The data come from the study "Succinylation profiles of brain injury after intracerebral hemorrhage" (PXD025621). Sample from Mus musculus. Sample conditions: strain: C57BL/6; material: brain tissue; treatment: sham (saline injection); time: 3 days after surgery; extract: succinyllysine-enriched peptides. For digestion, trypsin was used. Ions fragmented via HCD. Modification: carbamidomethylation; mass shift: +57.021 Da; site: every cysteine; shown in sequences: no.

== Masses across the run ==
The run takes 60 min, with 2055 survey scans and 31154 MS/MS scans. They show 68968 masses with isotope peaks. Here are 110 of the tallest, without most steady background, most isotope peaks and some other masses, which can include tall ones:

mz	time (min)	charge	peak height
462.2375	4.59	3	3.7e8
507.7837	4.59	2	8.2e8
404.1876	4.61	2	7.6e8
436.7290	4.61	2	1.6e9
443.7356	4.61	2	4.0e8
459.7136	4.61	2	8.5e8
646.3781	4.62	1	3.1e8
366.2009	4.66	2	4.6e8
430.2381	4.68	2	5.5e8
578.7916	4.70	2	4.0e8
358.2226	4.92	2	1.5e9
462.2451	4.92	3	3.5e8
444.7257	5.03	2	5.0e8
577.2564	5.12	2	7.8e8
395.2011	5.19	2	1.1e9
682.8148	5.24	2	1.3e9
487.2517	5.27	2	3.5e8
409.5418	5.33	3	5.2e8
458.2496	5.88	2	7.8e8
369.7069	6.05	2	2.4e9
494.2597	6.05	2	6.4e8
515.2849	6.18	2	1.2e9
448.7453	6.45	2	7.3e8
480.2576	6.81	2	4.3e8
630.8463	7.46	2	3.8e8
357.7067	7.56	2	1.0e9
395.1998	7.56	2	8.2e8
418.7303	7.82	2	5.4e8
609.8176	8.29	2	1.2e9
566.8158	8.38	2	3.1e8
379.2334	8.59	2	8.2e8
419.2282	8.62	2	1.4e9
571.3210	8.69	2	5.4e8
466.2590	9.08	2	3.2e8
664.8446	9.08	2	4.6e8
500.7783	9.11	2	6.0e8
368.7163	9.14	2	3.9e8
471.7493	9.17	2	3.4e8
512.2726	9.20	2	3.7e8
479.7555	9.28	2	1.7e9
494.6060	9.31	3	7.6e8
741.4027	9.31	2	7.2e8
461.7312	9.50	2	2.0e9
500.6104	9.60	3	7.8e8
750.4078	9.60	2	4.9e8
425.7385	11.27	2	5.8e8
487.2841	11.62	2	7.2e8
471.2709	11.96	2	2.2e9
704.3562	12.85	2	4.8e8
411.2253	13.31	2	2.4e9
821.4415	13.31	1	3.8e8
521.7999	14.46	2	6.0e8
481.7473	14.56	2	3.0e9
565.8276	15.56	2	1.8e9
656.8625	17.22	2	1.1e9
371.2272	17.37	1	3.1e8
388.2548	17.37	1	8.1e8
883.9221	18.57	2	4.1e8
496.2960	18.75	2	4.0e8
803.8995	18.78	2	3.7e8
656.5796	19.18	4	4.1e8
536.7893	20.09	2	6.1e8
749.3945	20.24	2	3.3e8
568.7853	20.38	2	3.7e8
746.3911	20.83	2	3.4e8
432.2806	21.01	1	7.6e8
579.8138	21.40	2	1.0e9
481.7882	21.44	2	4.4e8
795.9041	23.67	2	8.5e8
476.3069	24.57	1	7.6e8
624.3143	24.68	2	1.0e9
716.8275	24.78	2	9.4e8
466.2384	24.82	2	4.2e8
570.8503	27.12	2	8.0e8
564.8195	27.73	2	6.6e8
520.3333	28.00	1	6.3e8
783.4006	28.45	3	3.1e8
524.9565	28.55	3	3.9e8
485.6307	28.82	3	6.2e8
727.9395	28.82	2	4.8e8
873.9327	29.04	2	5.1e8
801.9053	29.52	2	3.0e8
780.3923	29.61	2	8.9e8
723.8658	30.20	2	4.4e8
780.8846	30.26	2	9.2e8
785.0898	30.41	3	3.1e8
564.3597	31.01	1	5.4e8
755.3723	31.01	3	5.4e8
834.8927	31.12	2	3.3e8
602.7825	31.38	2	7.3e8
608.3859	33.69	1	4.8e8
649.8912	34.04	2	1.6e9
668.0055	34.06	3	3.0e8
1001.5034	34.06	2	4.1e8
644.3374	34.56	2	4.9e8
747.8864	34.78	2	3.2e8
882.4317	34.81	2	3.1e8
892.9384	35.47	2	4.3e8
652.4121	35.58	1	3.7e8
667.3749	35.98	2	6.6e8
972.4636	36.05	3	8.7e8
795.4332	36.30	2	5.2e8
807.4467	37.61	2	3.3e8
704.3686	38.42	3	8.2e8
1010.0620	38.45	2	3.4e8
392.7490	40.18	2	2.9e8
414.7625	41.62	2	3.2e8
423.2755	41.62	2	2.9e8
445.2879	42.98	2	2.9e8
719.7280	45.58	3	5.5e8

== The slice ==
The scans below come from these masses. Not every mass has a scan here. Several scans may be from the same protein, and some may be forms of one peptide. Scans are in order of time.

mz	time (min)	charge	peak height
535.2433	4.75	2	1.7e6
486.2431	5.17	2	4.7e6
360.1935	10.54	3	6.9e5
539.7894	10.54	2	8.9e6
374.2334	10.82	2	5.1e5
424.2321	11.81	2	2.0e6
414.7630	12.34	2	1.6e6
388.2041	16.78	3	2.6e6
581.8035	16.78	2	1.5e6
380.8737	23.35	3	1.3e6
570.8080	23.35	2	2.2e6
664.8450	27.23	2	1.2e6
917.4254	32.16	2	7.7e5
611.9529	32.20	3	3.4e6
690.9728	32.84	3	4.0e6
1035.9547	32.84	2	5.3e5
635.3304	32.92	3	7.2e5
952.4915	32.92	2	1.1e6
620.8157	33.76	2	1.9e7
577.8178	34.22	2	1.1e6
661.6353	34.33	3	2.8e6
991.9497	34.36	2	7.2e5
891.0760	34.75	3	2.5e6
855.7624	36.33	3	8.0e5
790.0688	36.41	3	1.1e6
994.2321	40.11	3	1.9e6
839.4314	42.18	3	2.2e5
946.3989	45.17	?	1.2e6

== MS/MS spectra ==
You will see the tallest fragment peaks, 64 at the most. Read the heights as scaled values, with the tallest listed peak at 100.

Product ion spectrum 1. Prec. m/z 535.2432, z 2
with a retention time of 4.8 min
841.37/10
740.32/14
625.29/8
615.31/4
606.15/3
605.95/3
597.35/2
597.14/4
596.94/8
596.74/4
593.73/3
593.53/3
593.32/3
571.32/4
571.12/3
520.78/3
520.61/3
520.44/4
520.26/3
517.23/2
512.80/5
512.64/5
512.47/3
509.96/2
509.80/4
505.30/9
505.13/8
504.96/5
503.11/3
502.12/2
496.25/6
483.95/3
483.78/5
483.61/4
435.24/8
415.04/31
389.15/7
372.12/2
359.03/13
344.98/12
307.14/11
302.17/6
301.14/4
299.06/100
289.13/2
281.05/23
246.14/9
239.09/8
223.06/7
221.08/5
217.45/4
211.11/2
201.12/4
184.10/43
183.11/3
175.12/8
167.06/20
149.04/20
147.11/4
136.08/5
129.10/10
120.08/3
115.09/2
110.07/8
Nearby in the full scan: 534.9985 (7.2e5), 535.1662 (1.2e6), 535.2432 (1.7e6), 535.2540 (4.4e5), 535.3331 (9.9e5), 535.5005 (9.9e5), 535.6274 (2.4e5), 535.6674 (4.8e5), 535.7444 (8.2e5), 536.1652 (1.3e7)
Peptide candidates:
1. K(+100.02)TDEGTYR | highly likely
Protein: Neural cell adhesion molecule 1 (Ncam1, P13595)
Fragment matches: 740.32 = y6 | 841.37 = y7 | 175.12 = y1 | 625.29 = y5 | 302.17 = a2 | 496.25 = y4 | 136.08 = Y immonium | 201.12 = a1

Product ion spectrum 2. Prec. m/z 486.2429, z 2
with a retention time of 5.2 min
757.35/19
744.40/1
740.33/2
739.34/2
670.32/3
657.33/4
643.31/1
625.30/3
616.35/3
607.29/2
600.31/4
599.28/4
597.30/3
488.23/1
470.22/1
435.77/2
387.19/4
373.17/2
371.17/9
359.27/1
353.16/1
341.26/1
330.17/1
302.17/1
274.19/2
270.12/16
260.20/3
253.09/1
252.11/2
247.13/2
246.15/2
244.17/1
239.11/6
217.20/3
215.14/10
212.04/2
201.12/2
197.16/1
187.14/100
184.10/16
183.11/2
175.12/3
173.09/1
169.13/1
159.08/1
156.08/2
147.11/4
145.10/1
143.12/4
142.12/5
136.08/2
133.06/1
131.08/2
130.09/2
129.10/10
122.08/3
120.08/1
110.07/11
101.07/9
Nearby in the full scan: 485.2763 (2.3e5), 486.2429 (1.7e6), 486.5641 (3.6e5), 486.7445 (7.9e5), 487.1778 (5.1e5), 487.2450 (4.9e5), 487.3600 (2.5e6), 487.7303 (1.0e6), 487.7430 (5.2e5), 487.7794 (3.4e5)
Peptide candidates:
1. TISAK(+100.02)THN | highly likely
Protein: Dihydropyrimidinase-related protein 2 (Dpysl2, O08553)
Fragment matches: 187.14 = a2 | 757.35 = y6 | 270.12 = y2 | 110.07 = H immonium | 215.14 = b2 | 371.17 = y3 | 239.11 = int TH | 599.28 = y4 | 387.19 = int SAK(+100.02) | 670.32 = y5 | 201.12 = int IS | 739.34 = y6-H2O | 252.11 = y2-H2O | 183.11 = int IS-H2O | 131.08 = int SA-CO | 159.08 = int SA | 253.09 = y2-NH3 | 133.06 = y1 | 330.17 = int K(+100.02)T | 353.16 = y3-H2O | 302.17 = b3

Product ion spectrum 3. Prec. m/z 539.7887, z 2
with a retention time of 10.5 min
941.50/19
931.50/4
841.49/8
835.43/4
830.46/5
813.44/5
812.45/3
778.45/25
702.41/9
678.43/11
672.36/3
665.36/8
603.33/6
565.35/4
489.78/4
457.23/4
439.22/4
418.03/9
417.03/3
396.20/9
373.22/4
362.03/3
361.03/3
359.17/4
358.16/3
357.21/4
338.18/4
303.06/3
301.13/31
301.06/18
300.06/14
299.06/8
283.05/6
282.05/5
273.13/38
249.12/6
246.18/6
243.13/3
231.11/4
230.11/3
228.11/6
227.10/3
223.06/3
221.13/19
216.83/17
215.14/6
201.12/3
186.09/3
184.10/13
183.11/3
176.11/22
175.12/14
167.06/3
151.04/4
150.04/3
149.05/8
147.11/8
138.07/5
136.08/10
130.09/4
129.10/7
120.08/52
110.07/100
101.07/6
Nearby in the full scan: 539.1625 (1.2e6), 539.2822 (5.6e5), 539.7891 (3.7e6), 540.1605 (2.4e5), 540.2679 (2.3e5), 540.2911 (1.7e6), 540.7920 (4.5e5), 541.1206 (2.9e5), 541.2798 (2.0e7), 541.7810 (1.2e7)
Peptide candidates:
1. HYLVK(+100.02)YR | almost certain
Protein: Neural cell adhesion molecule 1 (Ncam1, P13595)
Fragment matches: 110.07 = H immonium | 273.13 = a2 | 301.13 = b2 | 778.45 = y5 | 941.50 = y6 | 175.12 = y1 | 136.08 = Y immonium | 396.20 = b3-H2O | 665.36 = y4 | 338.18 = y2

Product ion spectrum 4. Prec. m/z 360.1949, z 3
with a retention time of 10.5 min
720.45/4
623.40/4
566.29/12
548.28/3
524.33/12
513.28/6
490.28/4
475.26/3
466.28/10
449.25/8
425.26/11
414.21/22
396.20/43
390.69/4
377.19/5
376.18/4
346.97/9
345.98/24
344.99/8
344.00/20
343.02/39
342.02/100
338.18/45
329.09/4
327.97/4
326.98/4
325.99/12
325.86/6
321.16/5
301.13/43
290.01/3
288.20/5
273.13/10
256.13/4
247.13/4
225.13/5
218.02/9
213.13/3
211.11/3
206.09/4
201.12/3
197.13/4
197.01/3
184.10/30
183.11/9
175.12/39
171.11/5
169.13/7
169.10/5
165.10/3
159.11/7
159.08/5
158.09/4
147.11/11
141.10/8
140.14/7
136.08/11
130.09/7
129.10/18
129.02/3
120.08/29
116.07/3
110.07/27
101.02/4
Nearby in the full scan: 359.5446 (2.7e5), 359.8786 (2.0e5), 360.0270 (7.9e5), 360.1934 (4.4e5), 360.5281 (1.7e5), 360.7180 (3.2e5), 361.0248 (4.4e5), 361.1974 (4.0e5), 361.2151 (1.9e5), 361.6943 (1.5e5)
The same neutral mass as scan 3, at another charge and at about the same time. Recurring here: scan 3's b2, y1 and y2.
Peptide candidates:
1. HYLVK(+100.02)YR | almost certain
Protein: Neural cell adhesion molecule 1 (Ncam1, P13595)
Fragment matches: 338.18 = y2 | 301.13 = b2 | 396.20 = b3-H2O | 175.12 = y1 | 110.07 = H immonium | 414.21 = b3 | 566.29 = y3 | 136.08 = Y immonium | 273.13 = a2 | 513.28 = b4 | 321.16 = y2-NH3 | 158.09 = y1-NH3 | 548.28 = y3-H2O

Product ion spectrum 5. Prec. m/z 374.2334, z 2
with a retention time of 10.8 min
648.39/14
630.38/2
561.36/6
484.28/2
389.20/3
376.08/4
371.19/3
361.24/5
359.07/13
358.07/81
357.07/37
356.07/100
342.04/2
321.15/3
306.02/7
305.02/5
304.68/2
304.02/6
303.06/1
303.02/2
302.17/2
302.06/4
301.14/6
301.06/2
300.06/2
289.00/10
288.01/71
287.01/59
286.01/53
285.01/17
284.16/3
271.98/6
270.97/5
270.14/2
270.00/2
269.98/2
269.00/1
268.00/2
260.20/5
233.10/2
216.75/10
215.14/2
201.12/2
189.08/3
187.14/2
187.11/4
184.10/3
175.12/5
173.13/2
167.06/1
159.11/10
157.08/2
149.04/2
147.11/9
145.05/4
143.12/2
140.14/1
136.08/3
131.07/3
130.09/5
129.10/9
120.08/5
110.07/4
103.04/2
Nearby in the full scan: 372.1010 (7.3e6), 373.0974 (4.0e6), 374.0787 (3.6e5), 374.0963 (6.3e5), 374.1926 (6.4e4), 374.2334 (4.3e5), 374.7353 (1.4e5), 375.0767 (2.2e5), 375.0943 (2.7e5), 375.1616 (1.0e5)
Peptide candidates:
1. VSSLTLK | more likely than not
Protein: Neural cell adhesion molecule 1 (Ncam1, P13595), if the peptide is right
Fragment matches: 648.39 = y6 | 159.11 = a2 | 129.10 = y1-H2O | 147.11 = y1 | 561.36 = y5 | 130.09 = y1-NH3 | 361.24 = y3 | 260.20 = y2 | 187.11 = b2 | 630.38 = y6-H2O

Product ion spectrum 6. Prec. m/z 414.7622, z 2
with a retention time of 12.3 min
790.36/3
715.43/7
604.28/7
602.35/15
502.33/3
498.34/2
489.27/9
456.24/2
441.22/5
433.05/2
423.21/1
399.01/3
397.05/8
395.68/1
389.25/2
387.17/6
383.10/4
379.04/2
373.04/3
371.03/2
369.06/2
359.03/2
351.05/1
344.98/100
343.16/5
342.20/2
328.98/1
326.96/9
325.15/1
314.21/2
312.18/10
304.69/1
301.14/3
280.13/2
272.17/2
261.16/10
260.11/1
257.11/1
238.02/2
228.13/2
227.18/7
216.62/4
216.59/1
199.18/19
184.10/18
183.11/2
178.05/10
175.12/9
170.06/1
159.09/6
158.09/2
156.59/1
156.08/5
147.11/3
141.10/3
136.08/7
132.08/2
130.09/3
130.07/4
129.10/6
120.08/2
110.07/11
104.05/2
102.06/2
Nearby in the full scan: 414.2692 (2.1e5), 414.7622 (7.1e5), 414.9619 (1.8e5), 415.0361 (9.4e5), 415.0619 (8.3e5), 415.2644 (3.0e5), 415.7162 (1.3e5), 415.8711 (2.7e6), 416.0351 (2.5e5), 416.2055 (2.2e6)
Peptide candidates:
1. LLIK(+100.02)GGK | more likely than not
2. LLLK(+100.02)GGK | less likely
Protein: Dihydropyrimidinase-related protein 2 (Dpysl2, O08553) (or a close relative)
Fragment matches, assuming the first: 199.18 = a2 | 602.35 = y5 | 261.16 = y3 | 489.27 = y4 | 227.18 = b2 | 715.43 = y6 | 129.10 = y1-H2O | 130.09 = y1-NH3 | 147.11 = y1 | 304.69 = b5-NH3++

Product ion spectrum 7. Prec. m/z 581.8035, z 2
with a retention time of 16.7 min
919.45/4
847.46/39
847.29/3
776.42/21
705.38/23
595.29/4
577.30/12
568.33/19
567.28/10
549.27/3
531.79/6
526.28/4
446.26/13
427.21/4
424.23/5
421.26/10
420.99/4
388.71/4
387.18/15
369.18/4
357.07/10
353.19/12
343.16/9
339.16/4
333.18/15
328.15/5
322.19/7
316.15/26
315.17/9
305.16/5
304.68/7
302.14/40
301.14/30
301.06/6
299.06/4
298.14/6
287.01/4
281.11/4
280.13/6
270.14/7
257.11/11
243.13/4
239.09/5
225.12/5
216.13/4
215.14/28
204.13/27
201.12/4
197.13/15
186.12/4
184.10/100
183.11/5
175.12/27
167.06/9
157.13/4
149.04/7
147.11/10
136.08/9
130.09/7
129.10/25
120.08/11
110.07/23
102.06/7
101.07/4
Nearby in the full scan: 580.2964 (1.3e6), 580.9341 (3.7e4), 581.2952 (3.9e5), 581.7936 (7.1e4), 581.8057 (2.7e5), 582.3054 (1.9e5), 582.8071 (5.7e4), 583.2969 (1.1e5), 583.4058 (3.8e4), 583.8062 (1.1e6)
Peptide candidates:
1. SK(+100.02)AAHFVFR | almost certain
Protein: Neural cell adhesion molecule 1 (Ncam1, P13595)
Fragment matches: 847.46 = y7 | 175.12 = y1 | 316.15 = b2 | 705.38 = y5 | 110.07 = H immonium | 776.42 = y6 | 568.33 = y4 | 387.18 = b3 | 353.19 = y5++ | 120.08 = F immonium | 421.26 = y3 | 322.19 = y2 | 298.14 = b2-H2O | 424.23 = y7++ | 305.16 = y2-NH3 | 369.18 = b3-H2O | 388.71 = y6++ | 595.29 = b5 | 427.21 = int AAHF

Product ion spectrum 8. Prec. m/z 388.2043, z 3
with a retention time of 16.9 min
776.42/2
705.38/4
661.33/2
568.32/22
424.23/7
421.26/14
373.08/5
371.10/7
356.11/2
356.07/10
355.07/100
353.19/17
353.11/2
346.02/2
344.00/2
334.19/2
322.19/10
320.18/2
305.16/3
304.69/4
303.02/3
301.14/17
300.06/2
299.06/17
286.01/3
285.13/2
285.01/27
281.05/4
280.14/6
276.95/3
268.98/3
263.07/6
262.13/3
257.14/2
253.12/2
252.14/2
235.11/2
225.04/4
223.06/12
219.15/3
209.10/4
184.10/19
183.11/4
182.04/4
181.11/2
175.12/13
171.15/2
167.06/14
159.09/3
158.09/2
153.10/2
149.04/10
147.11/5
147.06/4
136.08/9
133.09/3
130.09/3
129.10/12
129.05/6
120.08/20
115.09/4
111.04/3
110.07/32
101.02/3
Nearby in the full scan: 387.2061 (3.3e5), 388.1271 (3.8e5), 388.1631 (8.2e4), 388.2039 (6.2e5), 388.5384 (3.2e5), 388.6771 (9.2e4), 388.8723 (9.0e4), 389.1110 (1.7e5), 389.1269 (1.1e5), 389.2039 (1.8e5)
Same neutral mass as scan 7, at another charge and at about the same time. The peaks in common include scan 7's y1, y2, y3, y4, y5, y5++, y6 and y7++.
Peptide candidates:
1. SK(+100.02)AAHFVFR | almost certain
Protein: Neural cell adhesion molecule 1 (Ncam1, P13595)
Fragment matches: 110.07 = H immonium | 568.32 = y4 | 120.08 = F immonium | 353.19 = y5++ | 421.26 = y3 | 175.12 = y1 | 322.19 = y2 | 424.23 = y7++ | 280.14 = int AAH | 705.38 = y5 | 305.16 = y2-NH3 | 158.09 = y1-NH3 | 776.42 = y6

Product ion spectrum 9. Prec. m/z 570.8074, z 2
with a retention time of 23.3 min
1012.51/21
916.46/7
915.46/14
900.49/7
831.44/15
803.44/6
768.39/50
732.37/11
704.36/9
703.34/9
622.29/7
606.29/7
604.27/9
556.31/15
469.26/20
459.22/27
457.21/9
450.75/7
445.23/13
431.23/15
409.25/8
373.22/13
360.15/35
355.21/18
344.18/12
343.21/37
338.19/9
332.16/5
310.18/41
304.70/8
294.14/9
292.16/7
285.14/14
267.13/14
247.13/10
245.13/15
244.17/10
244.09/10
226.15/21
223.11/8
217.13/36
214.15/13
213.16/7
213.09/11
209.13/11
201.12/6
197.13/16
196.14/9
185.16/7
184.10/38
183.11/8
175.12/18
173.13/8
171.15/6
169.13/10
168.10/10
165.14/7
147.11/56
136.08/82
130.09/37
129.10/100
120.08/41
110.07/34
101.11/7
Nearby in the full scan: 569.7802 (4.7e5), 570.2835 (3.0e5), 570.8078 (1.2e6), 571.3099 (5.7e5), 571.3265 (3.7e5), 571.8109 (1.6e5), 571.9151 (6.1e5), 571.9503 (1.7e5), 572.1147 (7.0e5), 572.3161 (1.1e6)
Peptide candidates:
1. KPFPDFVYK | almost certain
Protein: Dihydropyrimidinase-related protein 2 (Dpysl2, O08553)
Fragment matches: 129.10 = y1-H2O | 136.08 = Y immonium | 147.11 = y1 | 768.39 = y6 | 120.08 = F immonium | 310.18 = y2 | 130.09 = y1-NH3 | 360.15 = int FPD | 459.22 = int PDFV | 226.15 = b2 | 1012.51 = y8 | 355.21 = b3-H2O | 556.31 = y4 | 831.44 = b7 | 915.46 = y7 | 373.22 = b3 | 732.37 = b6 | 209.13 = b2-NH3 | 457.21 = int PFPD | 703.34 = int PFPDFV | 604.27 = int PFPDF | 409.25 = y3 | 101.11 = a1 | 622.29 = int PDFVY | 292.16 = y2-H2O | 803.44 = a7

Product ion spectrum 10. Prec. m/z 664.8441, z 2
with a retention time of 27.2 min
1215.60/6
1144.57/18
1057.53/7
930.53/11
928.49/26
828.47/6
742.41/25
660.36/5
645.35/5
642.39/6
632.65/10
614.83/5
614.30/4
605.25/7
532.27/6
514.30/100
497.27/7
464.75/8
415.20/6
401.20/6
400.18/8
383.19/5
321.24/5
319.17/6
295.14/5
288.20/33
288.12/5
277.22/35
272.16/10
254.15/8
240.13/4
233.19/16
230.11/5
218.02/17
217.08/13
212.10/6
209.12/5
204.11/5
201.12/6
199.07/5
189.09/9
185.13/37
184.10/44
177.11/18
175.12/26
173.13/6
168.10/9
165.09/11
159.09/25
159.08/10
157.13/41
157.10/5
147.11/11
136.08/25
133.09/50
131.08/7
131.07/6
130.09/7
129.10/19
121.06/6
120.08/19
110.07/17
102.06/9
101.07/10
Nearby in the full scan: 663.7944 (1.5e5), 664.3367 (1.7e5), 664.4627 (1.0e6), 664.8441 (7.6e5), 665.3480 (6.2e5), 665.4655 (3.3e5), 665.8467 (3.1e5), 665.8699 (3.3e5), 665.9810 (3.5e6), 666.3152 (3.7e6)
Peptide candidates:
1. LASEWK(+100.02)PEIR | highly likely
Protein: Neural cell adhesion molecule 1 (Ncam1, P13595)
Fragment matches: 514.30 = y4 | 157.13 = a2 | 185.13 = b2 | 288.20 = y2 | 175.12 = y1 | 928.49 = y6 | 742.41 = y5 | 159.09 = W immonium | 1144.57 = y8 | 217.08 = int SE | 159.08 = int AS | 272.16 = b3 | 102.06 = E immonium | 189.09 = int SE-CO | 254.15 = b3-H2O | 464.75 = y6++ | 1057.53 = y7 | 497.27 = y4-NH3 | 131.08 = int AS-CO | 415.20 = int WK(+100.02) | 1215.60 = y9 | 401.20 = b4 | 383.19 = b4-H2O | 199.07 = int SE-H2O | 288.12 = int ASE

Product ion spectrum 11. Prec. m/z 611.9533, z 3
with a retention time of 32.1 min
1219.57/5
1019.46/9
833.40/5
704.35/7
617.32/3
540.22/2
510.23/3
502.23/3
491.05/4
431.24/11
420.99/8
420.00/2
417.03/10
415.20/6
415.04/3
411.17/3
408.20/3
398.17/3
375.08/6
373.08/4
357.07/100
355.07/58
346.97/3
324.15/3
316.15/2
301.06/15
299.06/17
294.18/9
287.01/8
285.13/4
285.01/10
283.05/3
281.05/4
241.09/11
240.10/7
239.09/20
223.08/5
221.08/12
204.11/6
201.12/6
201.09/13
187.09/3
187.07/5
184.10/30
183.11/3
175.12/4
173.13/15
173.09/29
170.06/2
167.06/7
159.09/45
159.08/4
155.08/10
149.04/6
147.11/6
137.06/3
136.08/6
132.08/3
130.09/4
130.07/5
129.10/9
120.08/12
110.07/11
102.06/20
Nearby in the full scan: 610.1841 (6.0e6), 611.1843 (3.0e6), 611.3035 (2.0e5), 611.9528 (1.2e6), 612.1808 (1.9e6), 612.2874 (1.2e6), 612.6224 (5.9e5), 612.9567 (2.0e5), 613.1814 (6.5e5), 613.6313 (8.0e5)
Peptide candidates:
1. AEWK(+100.02)SLGEESWHFK | almost certain
Protein: Neural cell adhesion molecule 1 (Ncam1, P13595)
Fragment matches: 159.09 = W immonium | 173.09 = a2 | 102.06 = E immonium | 201.09 = b2 | 120.08 = F immonium | 431.24 = y3 | 110.07 = H immonium | 1019.46 = y8 | 129.10 = y1-H2O | 294.18 = y2 | 704.35 = y5 | 147.11 = y1 | 833.40 = y6 | 1219.57 = y10 | 130.09 = y1-NH3 | 617.32 = y4 | 502.23 = int WK(+100.02)S | 408.20 = b6++ | 510.23 = y8++ | 540.22 = int ESWH

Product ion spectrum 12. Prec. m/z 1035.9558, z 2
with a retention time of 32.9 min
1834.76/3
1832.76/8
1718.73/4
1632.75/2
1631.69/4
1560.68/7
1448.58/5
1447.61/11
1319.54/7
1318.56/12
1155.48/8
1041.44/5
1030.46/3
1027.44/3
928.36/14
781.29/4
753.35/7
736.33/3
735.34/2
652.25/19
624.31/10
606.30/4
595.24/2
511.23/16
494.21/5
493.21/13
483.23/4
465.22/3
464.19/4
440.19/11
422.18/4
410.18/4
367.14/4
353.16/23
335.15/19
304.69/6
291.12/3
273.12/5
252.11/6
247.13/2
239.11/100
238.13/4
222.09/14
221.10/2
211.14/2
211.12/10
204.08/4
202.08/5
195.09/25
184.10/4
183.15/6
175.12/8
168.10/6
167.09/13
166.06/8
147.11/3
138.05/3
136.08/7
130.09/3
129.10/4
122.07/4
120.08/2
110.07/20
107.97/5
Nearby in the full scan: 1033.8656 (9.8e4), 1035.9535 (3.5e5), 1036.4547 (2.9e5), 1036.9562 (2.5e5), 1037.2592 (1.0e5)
Peptide candidates:
1. THNSALEYNIFEGMECR | almost certain
Protein: Dihydropyrimidinase-related protein 2 (Dpysl2, O08553)
Fragment matches: 239.11 = b2 | 353.16 = b3 | 110.07 = H immonium | 335.15 = y2 | 652.25 = y5 | 511.23 = b5 | 928.36 = y7 | 493.21 = b5-H2O | 1318.56 = y10 | 1447.61 = y11 | 440.19 = b4 | 624.31 = b6 | 211.12 = a2 | 175.12 = y1 | 1155.48 = y9 | 1832.76 = y15 | 753.35 = b7 | 1560.68 = y12 | 136.08 = Y immonium | 252.11 = int HN | 273.12 = int NSA | 1041.44 = y8 | 202.08 = int NS | 1718.73 = y14 | 606.30 = b6-H2O | 422.18 = b4-H2O | 483.23 = a5 | 1631.69 = y13 | 781.29 = y6 | 464.19 = y3 | 1030.46 = b9 | 736.33 = b7-NH3 | 1027.44 = p-NH3++ | 120.08 = F immonium | 221.10 = b2-H2O | 735.34 = b7-H2O | 595.24 = y4

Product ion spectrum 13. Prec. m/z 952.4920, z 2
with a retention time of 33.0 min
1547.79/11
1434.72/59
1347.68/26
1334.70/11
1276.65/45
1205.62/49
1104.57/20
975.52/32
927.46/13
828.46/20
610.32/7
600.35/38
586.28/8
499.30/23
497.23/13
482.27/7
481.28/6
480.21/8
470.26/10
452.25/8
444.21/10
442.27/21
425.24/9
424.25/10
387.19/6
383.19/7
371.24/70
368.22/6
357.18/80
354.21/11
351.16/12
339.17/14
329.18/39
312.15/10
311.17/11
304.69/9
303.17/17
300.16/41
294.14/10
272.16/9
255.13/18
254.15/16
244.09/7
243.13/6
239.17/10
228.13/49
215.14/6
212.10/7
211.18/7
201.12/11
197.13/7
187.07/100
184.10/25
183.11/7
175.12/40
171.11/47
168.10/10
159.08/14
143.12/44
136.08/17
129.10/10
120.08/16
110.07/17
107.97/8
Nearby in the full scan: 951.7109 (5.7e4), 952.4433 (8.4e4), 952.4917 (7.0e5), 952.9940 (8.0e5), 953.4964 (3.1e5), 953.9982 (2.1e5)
Peptide candidates:
1. GLGEISAATEFK(+100.02)TQPVR | almost certain
Protein: Neural cell adhesion molecule 1 (Ncam1, P13595)
Fragment matches: 187.07 = int GE | 357.18 = b4 | 371.24 = y3 | 1434.72 = y12 | 228.13 = b3 | 1205.62 = y9 | 171.11 = b2 | 1276.65 = y10 | 143.12 = a2 | 300.16 = int LGE | 175.12 = y1 | 329.18 = a4 | 600.35 = y5 | 975.52 = y7 | 1347.68 = y11 | 499.30 = y4 | 442.27 = a5 | 1104.57 = y8 | 828.46 = y6 | 254.15 = int ISA-H2O | 120.08 = F immonium | 159.08 = int SA | 339.17 = b4-H2O | 201.12 = int IS | 1547.79 = y13 | 354.21 = y3-NH3 | 470.26 = b5 | 272.16 = int ISA | 452.25 = b5-H2O | 482.27 = y4-NH3 | 610.32 = b7-H2O | 197.13 = int PV | 183.11 = int IS-H2O | 243.13 = int EI | 215.14 = int EI-CO | 481.28 = y4-H2O | 387.19 = int GEIS

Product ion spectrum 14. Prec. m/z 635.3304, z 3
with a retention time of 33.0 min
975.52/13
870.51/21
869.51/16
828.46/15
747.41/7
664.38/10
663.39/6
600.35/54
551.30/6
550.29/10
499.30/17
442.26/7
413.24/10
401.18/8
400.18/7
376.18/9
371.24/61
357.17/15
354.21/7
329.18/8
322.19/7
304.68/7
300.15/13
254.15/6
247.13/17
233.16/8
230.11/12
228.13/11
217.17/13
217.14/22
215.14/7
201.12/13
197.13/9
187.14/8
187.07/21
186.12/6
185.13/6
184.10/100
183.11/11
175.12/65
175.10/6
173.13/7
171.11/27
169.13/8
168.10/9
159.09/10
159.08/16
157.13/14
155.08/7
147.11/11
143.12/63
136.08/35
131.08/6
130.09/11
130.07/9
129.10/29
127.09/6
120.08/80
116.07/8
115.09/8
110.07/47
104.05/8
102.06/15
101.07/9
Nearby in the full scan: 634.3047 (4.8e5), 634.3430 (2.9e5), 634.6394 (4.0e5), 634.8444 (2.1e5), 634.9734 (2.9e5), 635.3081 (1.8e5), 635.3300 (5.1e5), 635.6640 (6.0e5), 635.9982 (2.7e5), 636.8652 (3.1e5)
The same neutral mass as scan 13, in a different charge state and at about the same time. Shared peaks include that scan's b3, b4, y1, y3, y4, y5, y6 and y7.
Peptide candidates:
1. GLGEISAATEFK(+100.02)TQPVR | almost certain
Protein: Neural cell adhesion molecule 1 (Ncam1, P13595)
Fragment matches: 120.08 = F immonium | 175.12 = y1 | 143.12 = a2 | 371.24 = y3 | 600.35 = y5 | 171.11 = b2 | 499.30 = y4 | 357.17 = b4 | 828.46 = y6 | 102.06 = E immonium | 300.15 = int LGE | 975.52 = y7 | 230.11 = int SAA | 228.13 = b3 | 413.24 = int LGEI | 101.07 = Q immonium | 329.18 = a4 | 354.21 = y3-NH3 | 186.12 = y3++

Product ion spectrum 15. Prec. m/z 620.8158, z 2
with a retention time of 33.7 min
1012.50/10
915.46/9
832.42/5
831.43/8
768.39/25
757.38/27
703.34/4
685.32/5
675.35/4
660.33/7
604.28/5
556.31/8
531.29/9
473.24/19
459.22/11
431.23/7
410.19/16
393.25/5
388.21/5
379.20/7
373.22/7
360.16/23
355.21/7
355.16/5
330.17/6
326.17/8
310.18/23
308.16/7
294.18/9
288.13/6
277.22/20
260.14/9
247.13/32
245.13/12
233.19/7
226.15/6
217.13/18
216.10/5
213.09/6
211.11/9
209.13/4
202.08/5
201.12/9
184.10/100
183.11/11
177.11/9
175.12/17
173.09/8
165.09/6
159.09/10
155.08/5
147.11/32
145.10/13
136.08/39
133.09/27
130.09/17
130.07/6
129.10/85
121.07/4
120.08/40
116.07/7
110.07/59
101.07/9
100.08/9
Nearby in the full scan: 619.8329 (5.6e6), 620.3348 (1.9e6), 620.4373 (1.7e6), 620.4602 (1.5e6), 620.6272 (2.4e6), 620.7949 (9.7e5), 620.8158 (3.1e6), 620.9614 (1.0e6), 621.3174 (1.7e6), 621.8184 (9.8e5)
Against scan 9, the neutral mass is about 100.02 Da heavier. Recurring here: that scan's y1, y2, y4, y6, y7 and y8. Moved by the same mass: scan 9's b2 to 326.17, b3 to 473.24.
Peptide candidates:
1. K(+100.02)PFPDFVYK | almost certain
Protein: Dihydropyrimidinase-related protein 2 (Dpysl2, O08553)
Fragment matches: 129.10 = y1-H2O | 120.08 = F immonium | 136.08 = Y immonium | 147.11 = y1 | 768.39 = y6 | 360.16 = int FPD | 310.18 = y2 | 473.24 = b3 | 130.09 = y1-NH3 | 459.22 = int PDFV | 1012.50 = y8 | 915.46 = y7 | 201.12 = a1 | 326.17 = b2 | 556.31 = y4 | 308.16 = b2-H2O | 604.28 = int PFPDF | 685.32 = b5 | 703.34 = int PFPDFV

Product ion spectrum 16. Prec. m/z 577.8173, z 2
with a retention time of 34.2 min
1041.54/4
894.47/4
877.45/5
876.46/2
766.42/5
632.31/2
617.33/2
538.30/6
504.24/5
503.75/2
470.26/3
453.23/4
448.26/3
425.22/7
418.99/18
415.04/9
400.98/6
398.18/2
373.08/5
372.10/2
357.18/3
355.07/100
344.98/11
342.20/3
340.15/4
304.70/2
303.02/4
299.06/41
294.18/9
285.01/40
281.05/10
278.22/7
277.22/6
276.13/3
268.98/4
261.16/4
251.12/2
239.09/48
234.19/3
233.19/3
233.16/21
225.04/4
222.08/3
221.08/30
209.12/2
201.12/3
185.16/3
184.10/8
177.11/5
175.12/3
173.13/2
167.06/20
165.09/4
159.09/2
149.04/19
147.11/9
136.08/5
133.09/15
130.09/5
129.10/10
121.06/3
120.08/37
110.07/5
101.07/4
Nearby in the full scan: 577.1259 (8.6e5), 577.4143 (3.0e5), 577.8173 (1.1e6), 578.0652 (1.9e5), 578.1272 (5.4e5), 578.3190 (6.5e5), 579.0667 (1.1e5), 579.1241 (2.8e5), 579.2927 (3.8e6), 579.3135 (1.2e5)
Peptide candidates:
1. IFQK(+100.02)LMFK | almost certain
Protein: Neural cell adhesion molecule 1 (Ncam1, P13595)
Fragment matches: 120.08 = F immonium | 233.16 = a2 | 129.10 = y1-H2O | 147.11 = y1 | 294.18 = y2 | 425.22 = y3 | 538.30 = y4 | 766.42 = y5 | 130.09 = y1-NH3 | 877.45 = y6-NH3 | 261.16 = b2 | 101.07 = Q immonium | 894.47 = y6 | 1041.54 = y7 | 617.33 = b4

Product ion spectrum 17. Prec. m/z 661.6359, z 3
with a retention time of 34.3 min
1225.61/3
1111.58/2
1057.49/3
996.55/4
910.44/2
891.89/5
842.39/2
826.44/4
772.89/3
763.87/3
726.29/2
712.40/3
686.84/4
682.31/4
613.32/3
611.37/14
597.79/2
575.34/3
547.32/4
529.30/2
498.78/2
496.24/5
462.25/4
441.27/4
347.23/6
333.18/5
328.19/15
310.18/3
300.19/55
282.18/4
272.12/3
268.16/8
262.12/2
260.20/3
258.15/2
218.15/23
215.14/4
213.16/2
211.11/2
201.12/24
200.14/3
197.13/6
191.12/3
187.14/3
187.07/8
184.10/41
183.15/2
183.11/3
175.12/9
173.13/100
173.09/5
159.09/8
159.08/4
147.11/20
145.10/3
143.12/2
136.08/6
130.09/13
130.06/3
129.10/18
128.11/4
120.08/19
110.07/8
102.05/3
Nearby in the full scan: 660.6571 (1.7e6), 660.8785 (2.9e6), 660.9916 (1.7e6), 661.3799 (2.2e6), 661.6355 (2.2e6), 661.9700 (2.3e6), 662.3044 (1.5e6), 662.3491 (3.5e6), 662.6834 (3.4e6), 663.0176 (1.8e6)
Peptide candidates:
1. SLGEESWHFK(+100.02)WYDAK | almost certain
Protein: Neural cell adhesion molecule 1 (Ncam1, P13595)
Fragment matches: 173.13 = a2 | 201.12 = b2 | 218.15 = y2 | 147.11 = y1 | 120.08 = F immonium | 129.10 = y1-H2O | 130.09 = y1-NH3 | 187.07 = int GE | 110.07 = H immonium | 159.09 = W immonium | 136.08 = Y immonium | 333.18 = y3 | 891.89 = y13++ | 496.24 = y4 | 682.31 = y5 | 159.08 = int GE-CO | 1057.49 = y7 | 102.05 = E immonium | 200.14 = y2-H2O | 183.11 = b2-H2O | 910.44 = y6 | 258.15 = b3 | 597.79 = y8++

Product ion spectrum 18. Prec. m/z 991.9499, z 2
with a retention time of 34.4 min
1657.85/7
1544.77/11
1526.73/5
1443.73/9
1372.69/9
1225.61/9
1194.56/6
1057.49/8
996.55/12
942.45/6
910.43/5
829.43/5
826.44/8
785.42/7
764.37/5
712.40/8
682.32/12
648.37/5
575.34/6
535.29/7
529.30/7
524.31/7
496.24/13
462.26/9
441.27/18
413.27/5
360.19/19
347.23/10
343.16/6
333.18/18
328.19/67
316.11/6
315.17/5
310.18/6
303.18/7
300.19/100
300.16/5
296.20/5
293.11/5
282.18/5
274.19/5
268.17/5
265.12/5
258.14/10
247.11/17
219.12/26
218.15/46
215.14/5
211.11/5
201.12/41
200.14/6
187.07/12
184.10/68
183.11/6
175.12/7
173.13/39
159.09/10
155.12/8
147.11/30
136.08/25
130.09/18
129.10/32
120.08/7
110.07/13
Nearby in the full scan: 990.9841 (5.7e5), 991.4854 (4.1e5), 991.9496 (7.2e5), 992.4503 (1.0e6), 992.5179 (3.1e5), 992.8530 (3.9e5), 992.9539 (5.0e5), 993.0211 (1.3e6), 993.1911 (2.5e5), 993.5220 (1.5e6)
Same neutral mass as scan 17, at another charge and at about the same time. Recurring here: scan 17's b3, y1, y2, y3, y4, y5, y6 and y7.
Peptide candidates:
1. SLGEESWHFK(+100.02)WYDAK | almost certain
Protein: Neural cell adhesion molecule 1 (Ncam1, P13595)
Fragment matches: 218.15 = y2 | 201.12 = b2 | 173.13 = a2 | 129.10 = y1-H2O | 147.11 = y1 | 136.08 = Y immonium | 333.18 = y3 | 130.09 = y1-NH3 | 496.24 = y4 | 110.07 = H immonium | 682.32 = y5 | 159.09 = W immonium | 258.14 = b3 | 1057.49 = y7 | 120.08 = F immonium | 316.11 = int GEE | 1194.56 = y8 | 183.11 = b2-H2O | 200.14 = y2-H2O | 910.43 = y6 | 300.16 = int LGE | 315.17 = y3-H2O

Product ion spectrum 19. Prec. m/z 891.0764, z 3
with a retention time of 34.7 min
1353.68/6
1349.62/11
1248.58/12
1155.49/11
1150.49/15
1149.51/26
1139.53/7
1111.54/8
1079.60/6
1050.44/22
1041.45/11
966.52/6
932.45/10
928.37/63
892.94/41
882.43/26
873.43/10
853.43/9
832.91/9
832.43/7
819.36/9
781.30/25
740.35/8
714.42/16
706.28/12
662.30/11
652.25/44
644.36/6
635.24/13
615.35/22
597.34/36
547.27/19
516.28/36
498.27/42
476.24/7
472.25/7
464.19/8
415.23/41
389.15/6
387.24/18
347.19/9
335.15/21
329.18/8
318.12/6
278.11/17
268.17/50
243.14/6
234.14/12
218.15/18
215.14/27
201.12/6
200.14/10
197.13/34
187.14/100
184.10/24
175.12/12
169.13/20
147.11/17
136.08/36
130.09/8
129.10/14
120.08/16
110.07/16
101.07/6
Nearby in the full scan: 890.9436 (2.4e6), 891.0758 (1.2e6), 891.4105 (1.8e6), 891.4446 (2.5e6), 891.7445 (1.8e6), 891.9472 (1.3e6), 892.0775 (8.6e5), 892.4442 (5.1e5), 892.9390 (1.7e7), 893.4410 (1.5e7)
Compared with scan 12, the neutral mass is about 600.31 Da heavier. Recurring here: scan 12's y1, y2, y3, y5, y6, y7, y8 and y9. Moved by the same mass: that scan's b5 to 1111.54 (b10 here).
Peptide candidates:
1. TISAK(+100.02)THNSALEYNIFEGMECR | almost certain
Protein: Dihydropyrimidinase-related protein 2 (Dpysl2, O08553)
Fragment matches: 187.14 = a2 | 928.37 = y7 | 652.25 = y5 | 136.08 = Y immonium | 197.13 = b2-H2O | 215.14 = b2 | 781.30 = y6 | 335.15 = y2 | 547.27 = b10-H2O++ | 120.08 = F immonium | 110.07 = H immonium | 175.12 = y1 | 1041.45 = y8 | 1155.49 = y9 | 464.19 = y3 | 1111.54 = b10 | 318.12 = y2-NH3

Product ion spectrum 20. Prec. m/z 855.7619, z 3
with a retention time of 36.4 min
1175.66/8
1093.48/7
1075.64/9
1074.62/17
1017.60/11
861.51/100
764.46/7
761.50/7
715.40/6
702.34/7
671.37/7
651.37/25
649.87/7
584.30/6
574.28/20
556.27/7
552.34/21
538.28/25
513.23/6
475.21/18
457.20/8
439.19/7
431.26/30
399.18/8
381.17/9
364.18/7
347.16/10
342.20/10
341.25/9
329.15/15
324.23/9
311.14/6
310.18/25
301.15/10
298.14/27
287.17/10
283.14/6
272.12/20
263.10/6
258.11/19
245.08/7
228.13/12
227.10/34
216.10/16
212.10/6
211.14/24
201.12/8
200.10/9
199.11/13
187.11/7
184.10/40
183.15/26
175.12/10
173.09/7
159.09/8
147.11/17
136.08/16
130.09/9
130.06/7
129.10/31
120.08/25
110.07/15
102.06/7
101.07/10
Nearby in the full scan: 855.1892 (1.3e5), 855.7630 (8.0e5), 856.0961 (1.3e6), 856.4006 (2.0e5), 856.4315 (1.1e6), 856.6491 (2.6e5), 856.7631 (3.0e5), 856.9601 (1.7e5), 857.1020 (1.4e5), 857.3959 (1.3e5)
Peptide candidates:
1. SSTAQVQFDEPEATGGVPILK(+100.02)YK | highly likely
Protein: Neural cell adhesion molecule 1 (Ncam1, P13595)
Fragment matches: 861.51 = y6 | 227.10 = int EP | 129.10 = y1-H2O | 431.26 = y6++ | 298.14 = int PEA | 183.15 = int PI-CO | 120.08 = F immonium | 310.18 = y2 | 538.28 = y3 | 651.37 = y4 | 211.14 = int PI | 552.34 = int PILK(+100.02) | 574.28 = b6 | 258.11 = b3-H2O | 475.21 = b5 | 147.11 = y1 | 1074.62 = y9 | 136.08 = Y immonium | 216.10 = int TGG | 329.15 = b4-H2O | 199.11 = int EP-CO | 228.13 = int QV | 1017.60 = y8 | 347.16 = b4 | 101.07 = Q immonium | 301.15 = int TAQ | 342.20 = int LK(+100.02) | 324.23 = int PIL | 130.09 = y1-NH3 | 200.10 = int AQ | 457.20 = b5-H2O | 1175.66 = y10 | 102.06 = E immonium | 764.46 = y5 | 556.27 = b6-H2O | 1093.48 = b10 | 173.09 = int TA | 245.08 = int DE | 702.34 = b7 | 263.10 = int FD | 283.14 = int TAQ-H2O | 513.23 = int PEATGG | 715.40 = int PILK(+100.02)Y

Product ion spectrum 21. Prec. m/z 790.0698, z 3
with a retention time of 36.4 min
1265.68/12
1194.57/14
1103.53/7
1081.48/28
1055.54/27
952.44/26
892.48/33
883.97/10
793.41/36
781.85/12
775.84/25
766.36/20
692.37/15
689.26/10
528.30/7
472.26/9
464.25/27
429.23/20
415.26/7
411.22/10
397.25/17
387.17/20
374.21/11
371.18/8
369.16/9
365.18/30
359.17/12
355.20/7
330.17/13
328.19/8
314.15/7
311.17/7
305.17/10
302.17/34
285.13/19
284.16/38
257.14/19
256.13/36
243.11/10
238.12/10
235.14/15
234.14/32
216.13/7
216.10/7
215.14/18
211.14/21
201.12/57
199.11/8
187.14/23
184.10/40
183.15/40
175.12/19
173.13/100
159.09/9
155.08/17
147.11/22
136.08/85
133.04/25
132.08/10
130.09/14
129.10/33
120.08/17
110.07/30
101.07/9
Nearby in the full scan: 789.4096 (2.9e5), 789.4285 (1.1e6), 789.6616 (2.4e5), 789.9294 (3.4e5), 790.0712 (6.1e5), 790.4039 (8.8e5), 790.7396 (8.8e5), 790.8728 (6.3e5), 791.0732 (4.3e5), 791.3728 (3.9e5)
Peptide candidates:
1. SITIANQTNCPLYVTK(+100.02)VMSK | almost certain
Protein: Dihydropyrimidinase-related protein 2 (Dpysl2, O08553)
Fragment matches: 173.13 = a2 | 136.08 = Y immonium | 201.12 = b2 | 183.15 = int PL-CO | 284.16 = b3-H2O | 793.41 = y6 | 302.17 = b3 | 129.10 = y1-H2O | 892.48 = y7 | 234.14 = y2 | 365.18 = y3 | 464.25 = y4 | 1055.54 = y8 | 133.04 = C(cam) immonium | 187.14 = int IT-CO | 147.11 = y1 | 211.14 = int PL | 429.23 = int VTK(+100.02) | 215.14 = int IT | 397.25 = b4-H2O | 692.37 = y5 | 130.09 = y1-NH3 | 330.17 = int TK(+100.02) | 1265.68 = y10 | 374.21 = int PLY | 243.11 = int NQ | 411.22 = int VTK(+100.02)-H2O | 101.07 = Q immonium | 328.19 = int K(+100.02)V | 371.18 = int CPL | 528.30 = int VTK(+100.02)V | 314.15 = int ANQ | 216.10 = int TN | 415.26 = b4 | 216.13 = y2-H2O

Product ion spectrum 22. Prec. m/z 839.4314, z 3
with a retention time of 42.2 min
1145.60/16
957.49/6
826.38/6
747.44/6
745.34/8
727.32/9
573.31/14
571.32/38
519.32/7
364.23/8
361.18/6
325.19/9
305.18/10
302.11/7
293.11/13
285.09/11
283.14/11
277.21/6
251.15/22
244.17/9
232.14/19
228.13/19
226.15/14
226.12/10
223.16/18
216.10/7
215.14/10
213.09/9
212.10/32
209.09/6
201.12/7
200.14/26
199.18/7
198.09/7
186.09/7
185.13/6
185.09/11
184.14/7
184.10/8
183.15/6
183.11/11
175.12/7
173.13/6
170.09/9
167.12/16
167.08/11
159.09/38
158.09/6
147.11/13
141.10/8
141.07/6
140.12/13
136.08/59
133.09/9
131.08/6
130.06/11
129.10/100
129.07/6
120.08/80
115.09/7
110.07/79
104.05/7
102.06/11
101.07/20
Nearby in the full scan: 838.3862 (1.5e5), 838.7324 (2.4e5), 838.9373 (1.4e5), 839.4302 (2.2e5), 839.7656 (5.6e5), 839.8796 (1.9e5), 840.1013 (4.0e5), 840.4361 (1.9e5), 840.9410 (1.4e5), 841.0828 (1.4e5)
Peptide candidates:
1. ISVGSDADLVIWDPDSVK(+100.02)TISAK | highly likely
Protein: Dihydropyrimidinase-related protein 2 (Dpysl2, O08553)
Fragment matches: 129.10 = y1-H2O | 159.09 = W immonium | 200.14 = y2-H2O | 1145.60 = y10 | 573.31 = y10++ | 147.11 = y1 | 183.11 = b2-H2O | 305.18 = y3 | 727.32 = b8-H2O | 745.34 = b8 | 519.32 = y5 | 201.12 = b2 | 173.13 = a2 | 747.44 = y6 | 957.49 = b10

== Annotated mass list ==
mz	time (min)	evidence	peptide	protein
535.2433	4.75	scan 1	K(+100.02)TDEGTYR	Ncam1
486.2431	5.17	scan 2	TISAK(+100.02)THN	Dpysl2
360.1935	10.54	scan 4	HYLVK(+100.02)YR	Ncam1
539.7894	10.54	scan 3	HYLVK(+100.02)YR	Ncam1
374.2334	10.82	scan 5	VSSLTLK (uncertain)	Ncam1, if the peptide is right
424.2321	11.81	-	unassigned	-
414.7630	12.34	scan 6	LLIK(+100.02)GGK (I or L uncertain)	Dpysl2 (or a close relative)
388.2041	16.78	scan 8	SK(+100.02)AAHFVFR	Ncam1
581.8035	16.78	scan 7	SK(+100.02)AAHFVFR	Ncam1
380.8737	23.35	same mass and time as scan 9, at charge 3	KPFPDFVYK	Dpysl2
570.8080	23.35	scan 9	KPFPDFVYK	Dpysl2
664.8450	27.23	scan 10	LASEWK(+100.02)PEIR	Ncam1
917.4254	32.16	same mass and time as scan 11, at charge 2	AEWK(+100.02)SLGEESWHFK	Ncam1
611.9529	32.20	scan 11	AEWK(+100.02)SLGEESWHFK	Ncam1
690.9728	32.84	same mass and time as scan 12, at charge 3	THNSALEYNIFEGMECR	Dpysl2
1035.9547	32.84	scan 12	THNSALEYNIFEGMECR	Dpysl2
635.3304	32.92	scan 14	GLGEISAATEFK(+100.02)TQPVR	Ncam1
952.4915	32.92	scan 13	GLGEISAATEFK(+100.02)TQPVR	Ncam1
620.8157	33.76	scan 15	K(+100.02)PFPDFVYK	Dpysl2
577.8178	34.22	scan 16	IFQK(+100.02)LMFK	Ncam1
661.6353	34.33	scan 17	SLGEESWHFK(+100.02)WYDAK	Ncam1
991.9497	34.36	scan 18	SLGEESWHFK(+100.02)WYDAK	Ncam1
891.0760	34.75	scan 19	TISAK(+100.02)THNSALEYNIFEGMECR	Dpysl2
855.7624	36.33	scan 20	SSTAQVQFDEPEATGGVPILK(+100.02)YK	Ncam1
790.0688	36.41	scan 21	SITIANQTNCPLYVTK(+100.02)VMSK	Dpysl2
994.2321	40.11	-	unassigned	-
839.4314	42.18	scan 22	ISVGSDADLVIWDPDSVK(+100.02)TISAK	Dpysl2
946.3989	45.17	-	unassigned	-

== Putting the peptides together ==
- Scans 1, 3, 4, 7, 8, 10, 11, 13, 14, 16, 17, 18 and 20: 9 peptides of Neural cell adhesion molecule 1 (Ncam1, P13595). These scans cover residues 114-121, 181-188, 513-554, 584-600, 634-640, 642-651 and 683-691 of its 1115 residues. Scan 5 may belong here too.
- Scans 2, 6, 9, 12, 15, 19, 21 and 22: 7 peptides of Dihydropyrimidinase-related protein 2 (Dpysl2, O08553). These scans cover residues 17-23, 239-258, 401-440 and 472-480 of its 572 residues. 1 of the peptides could also come from a close relative.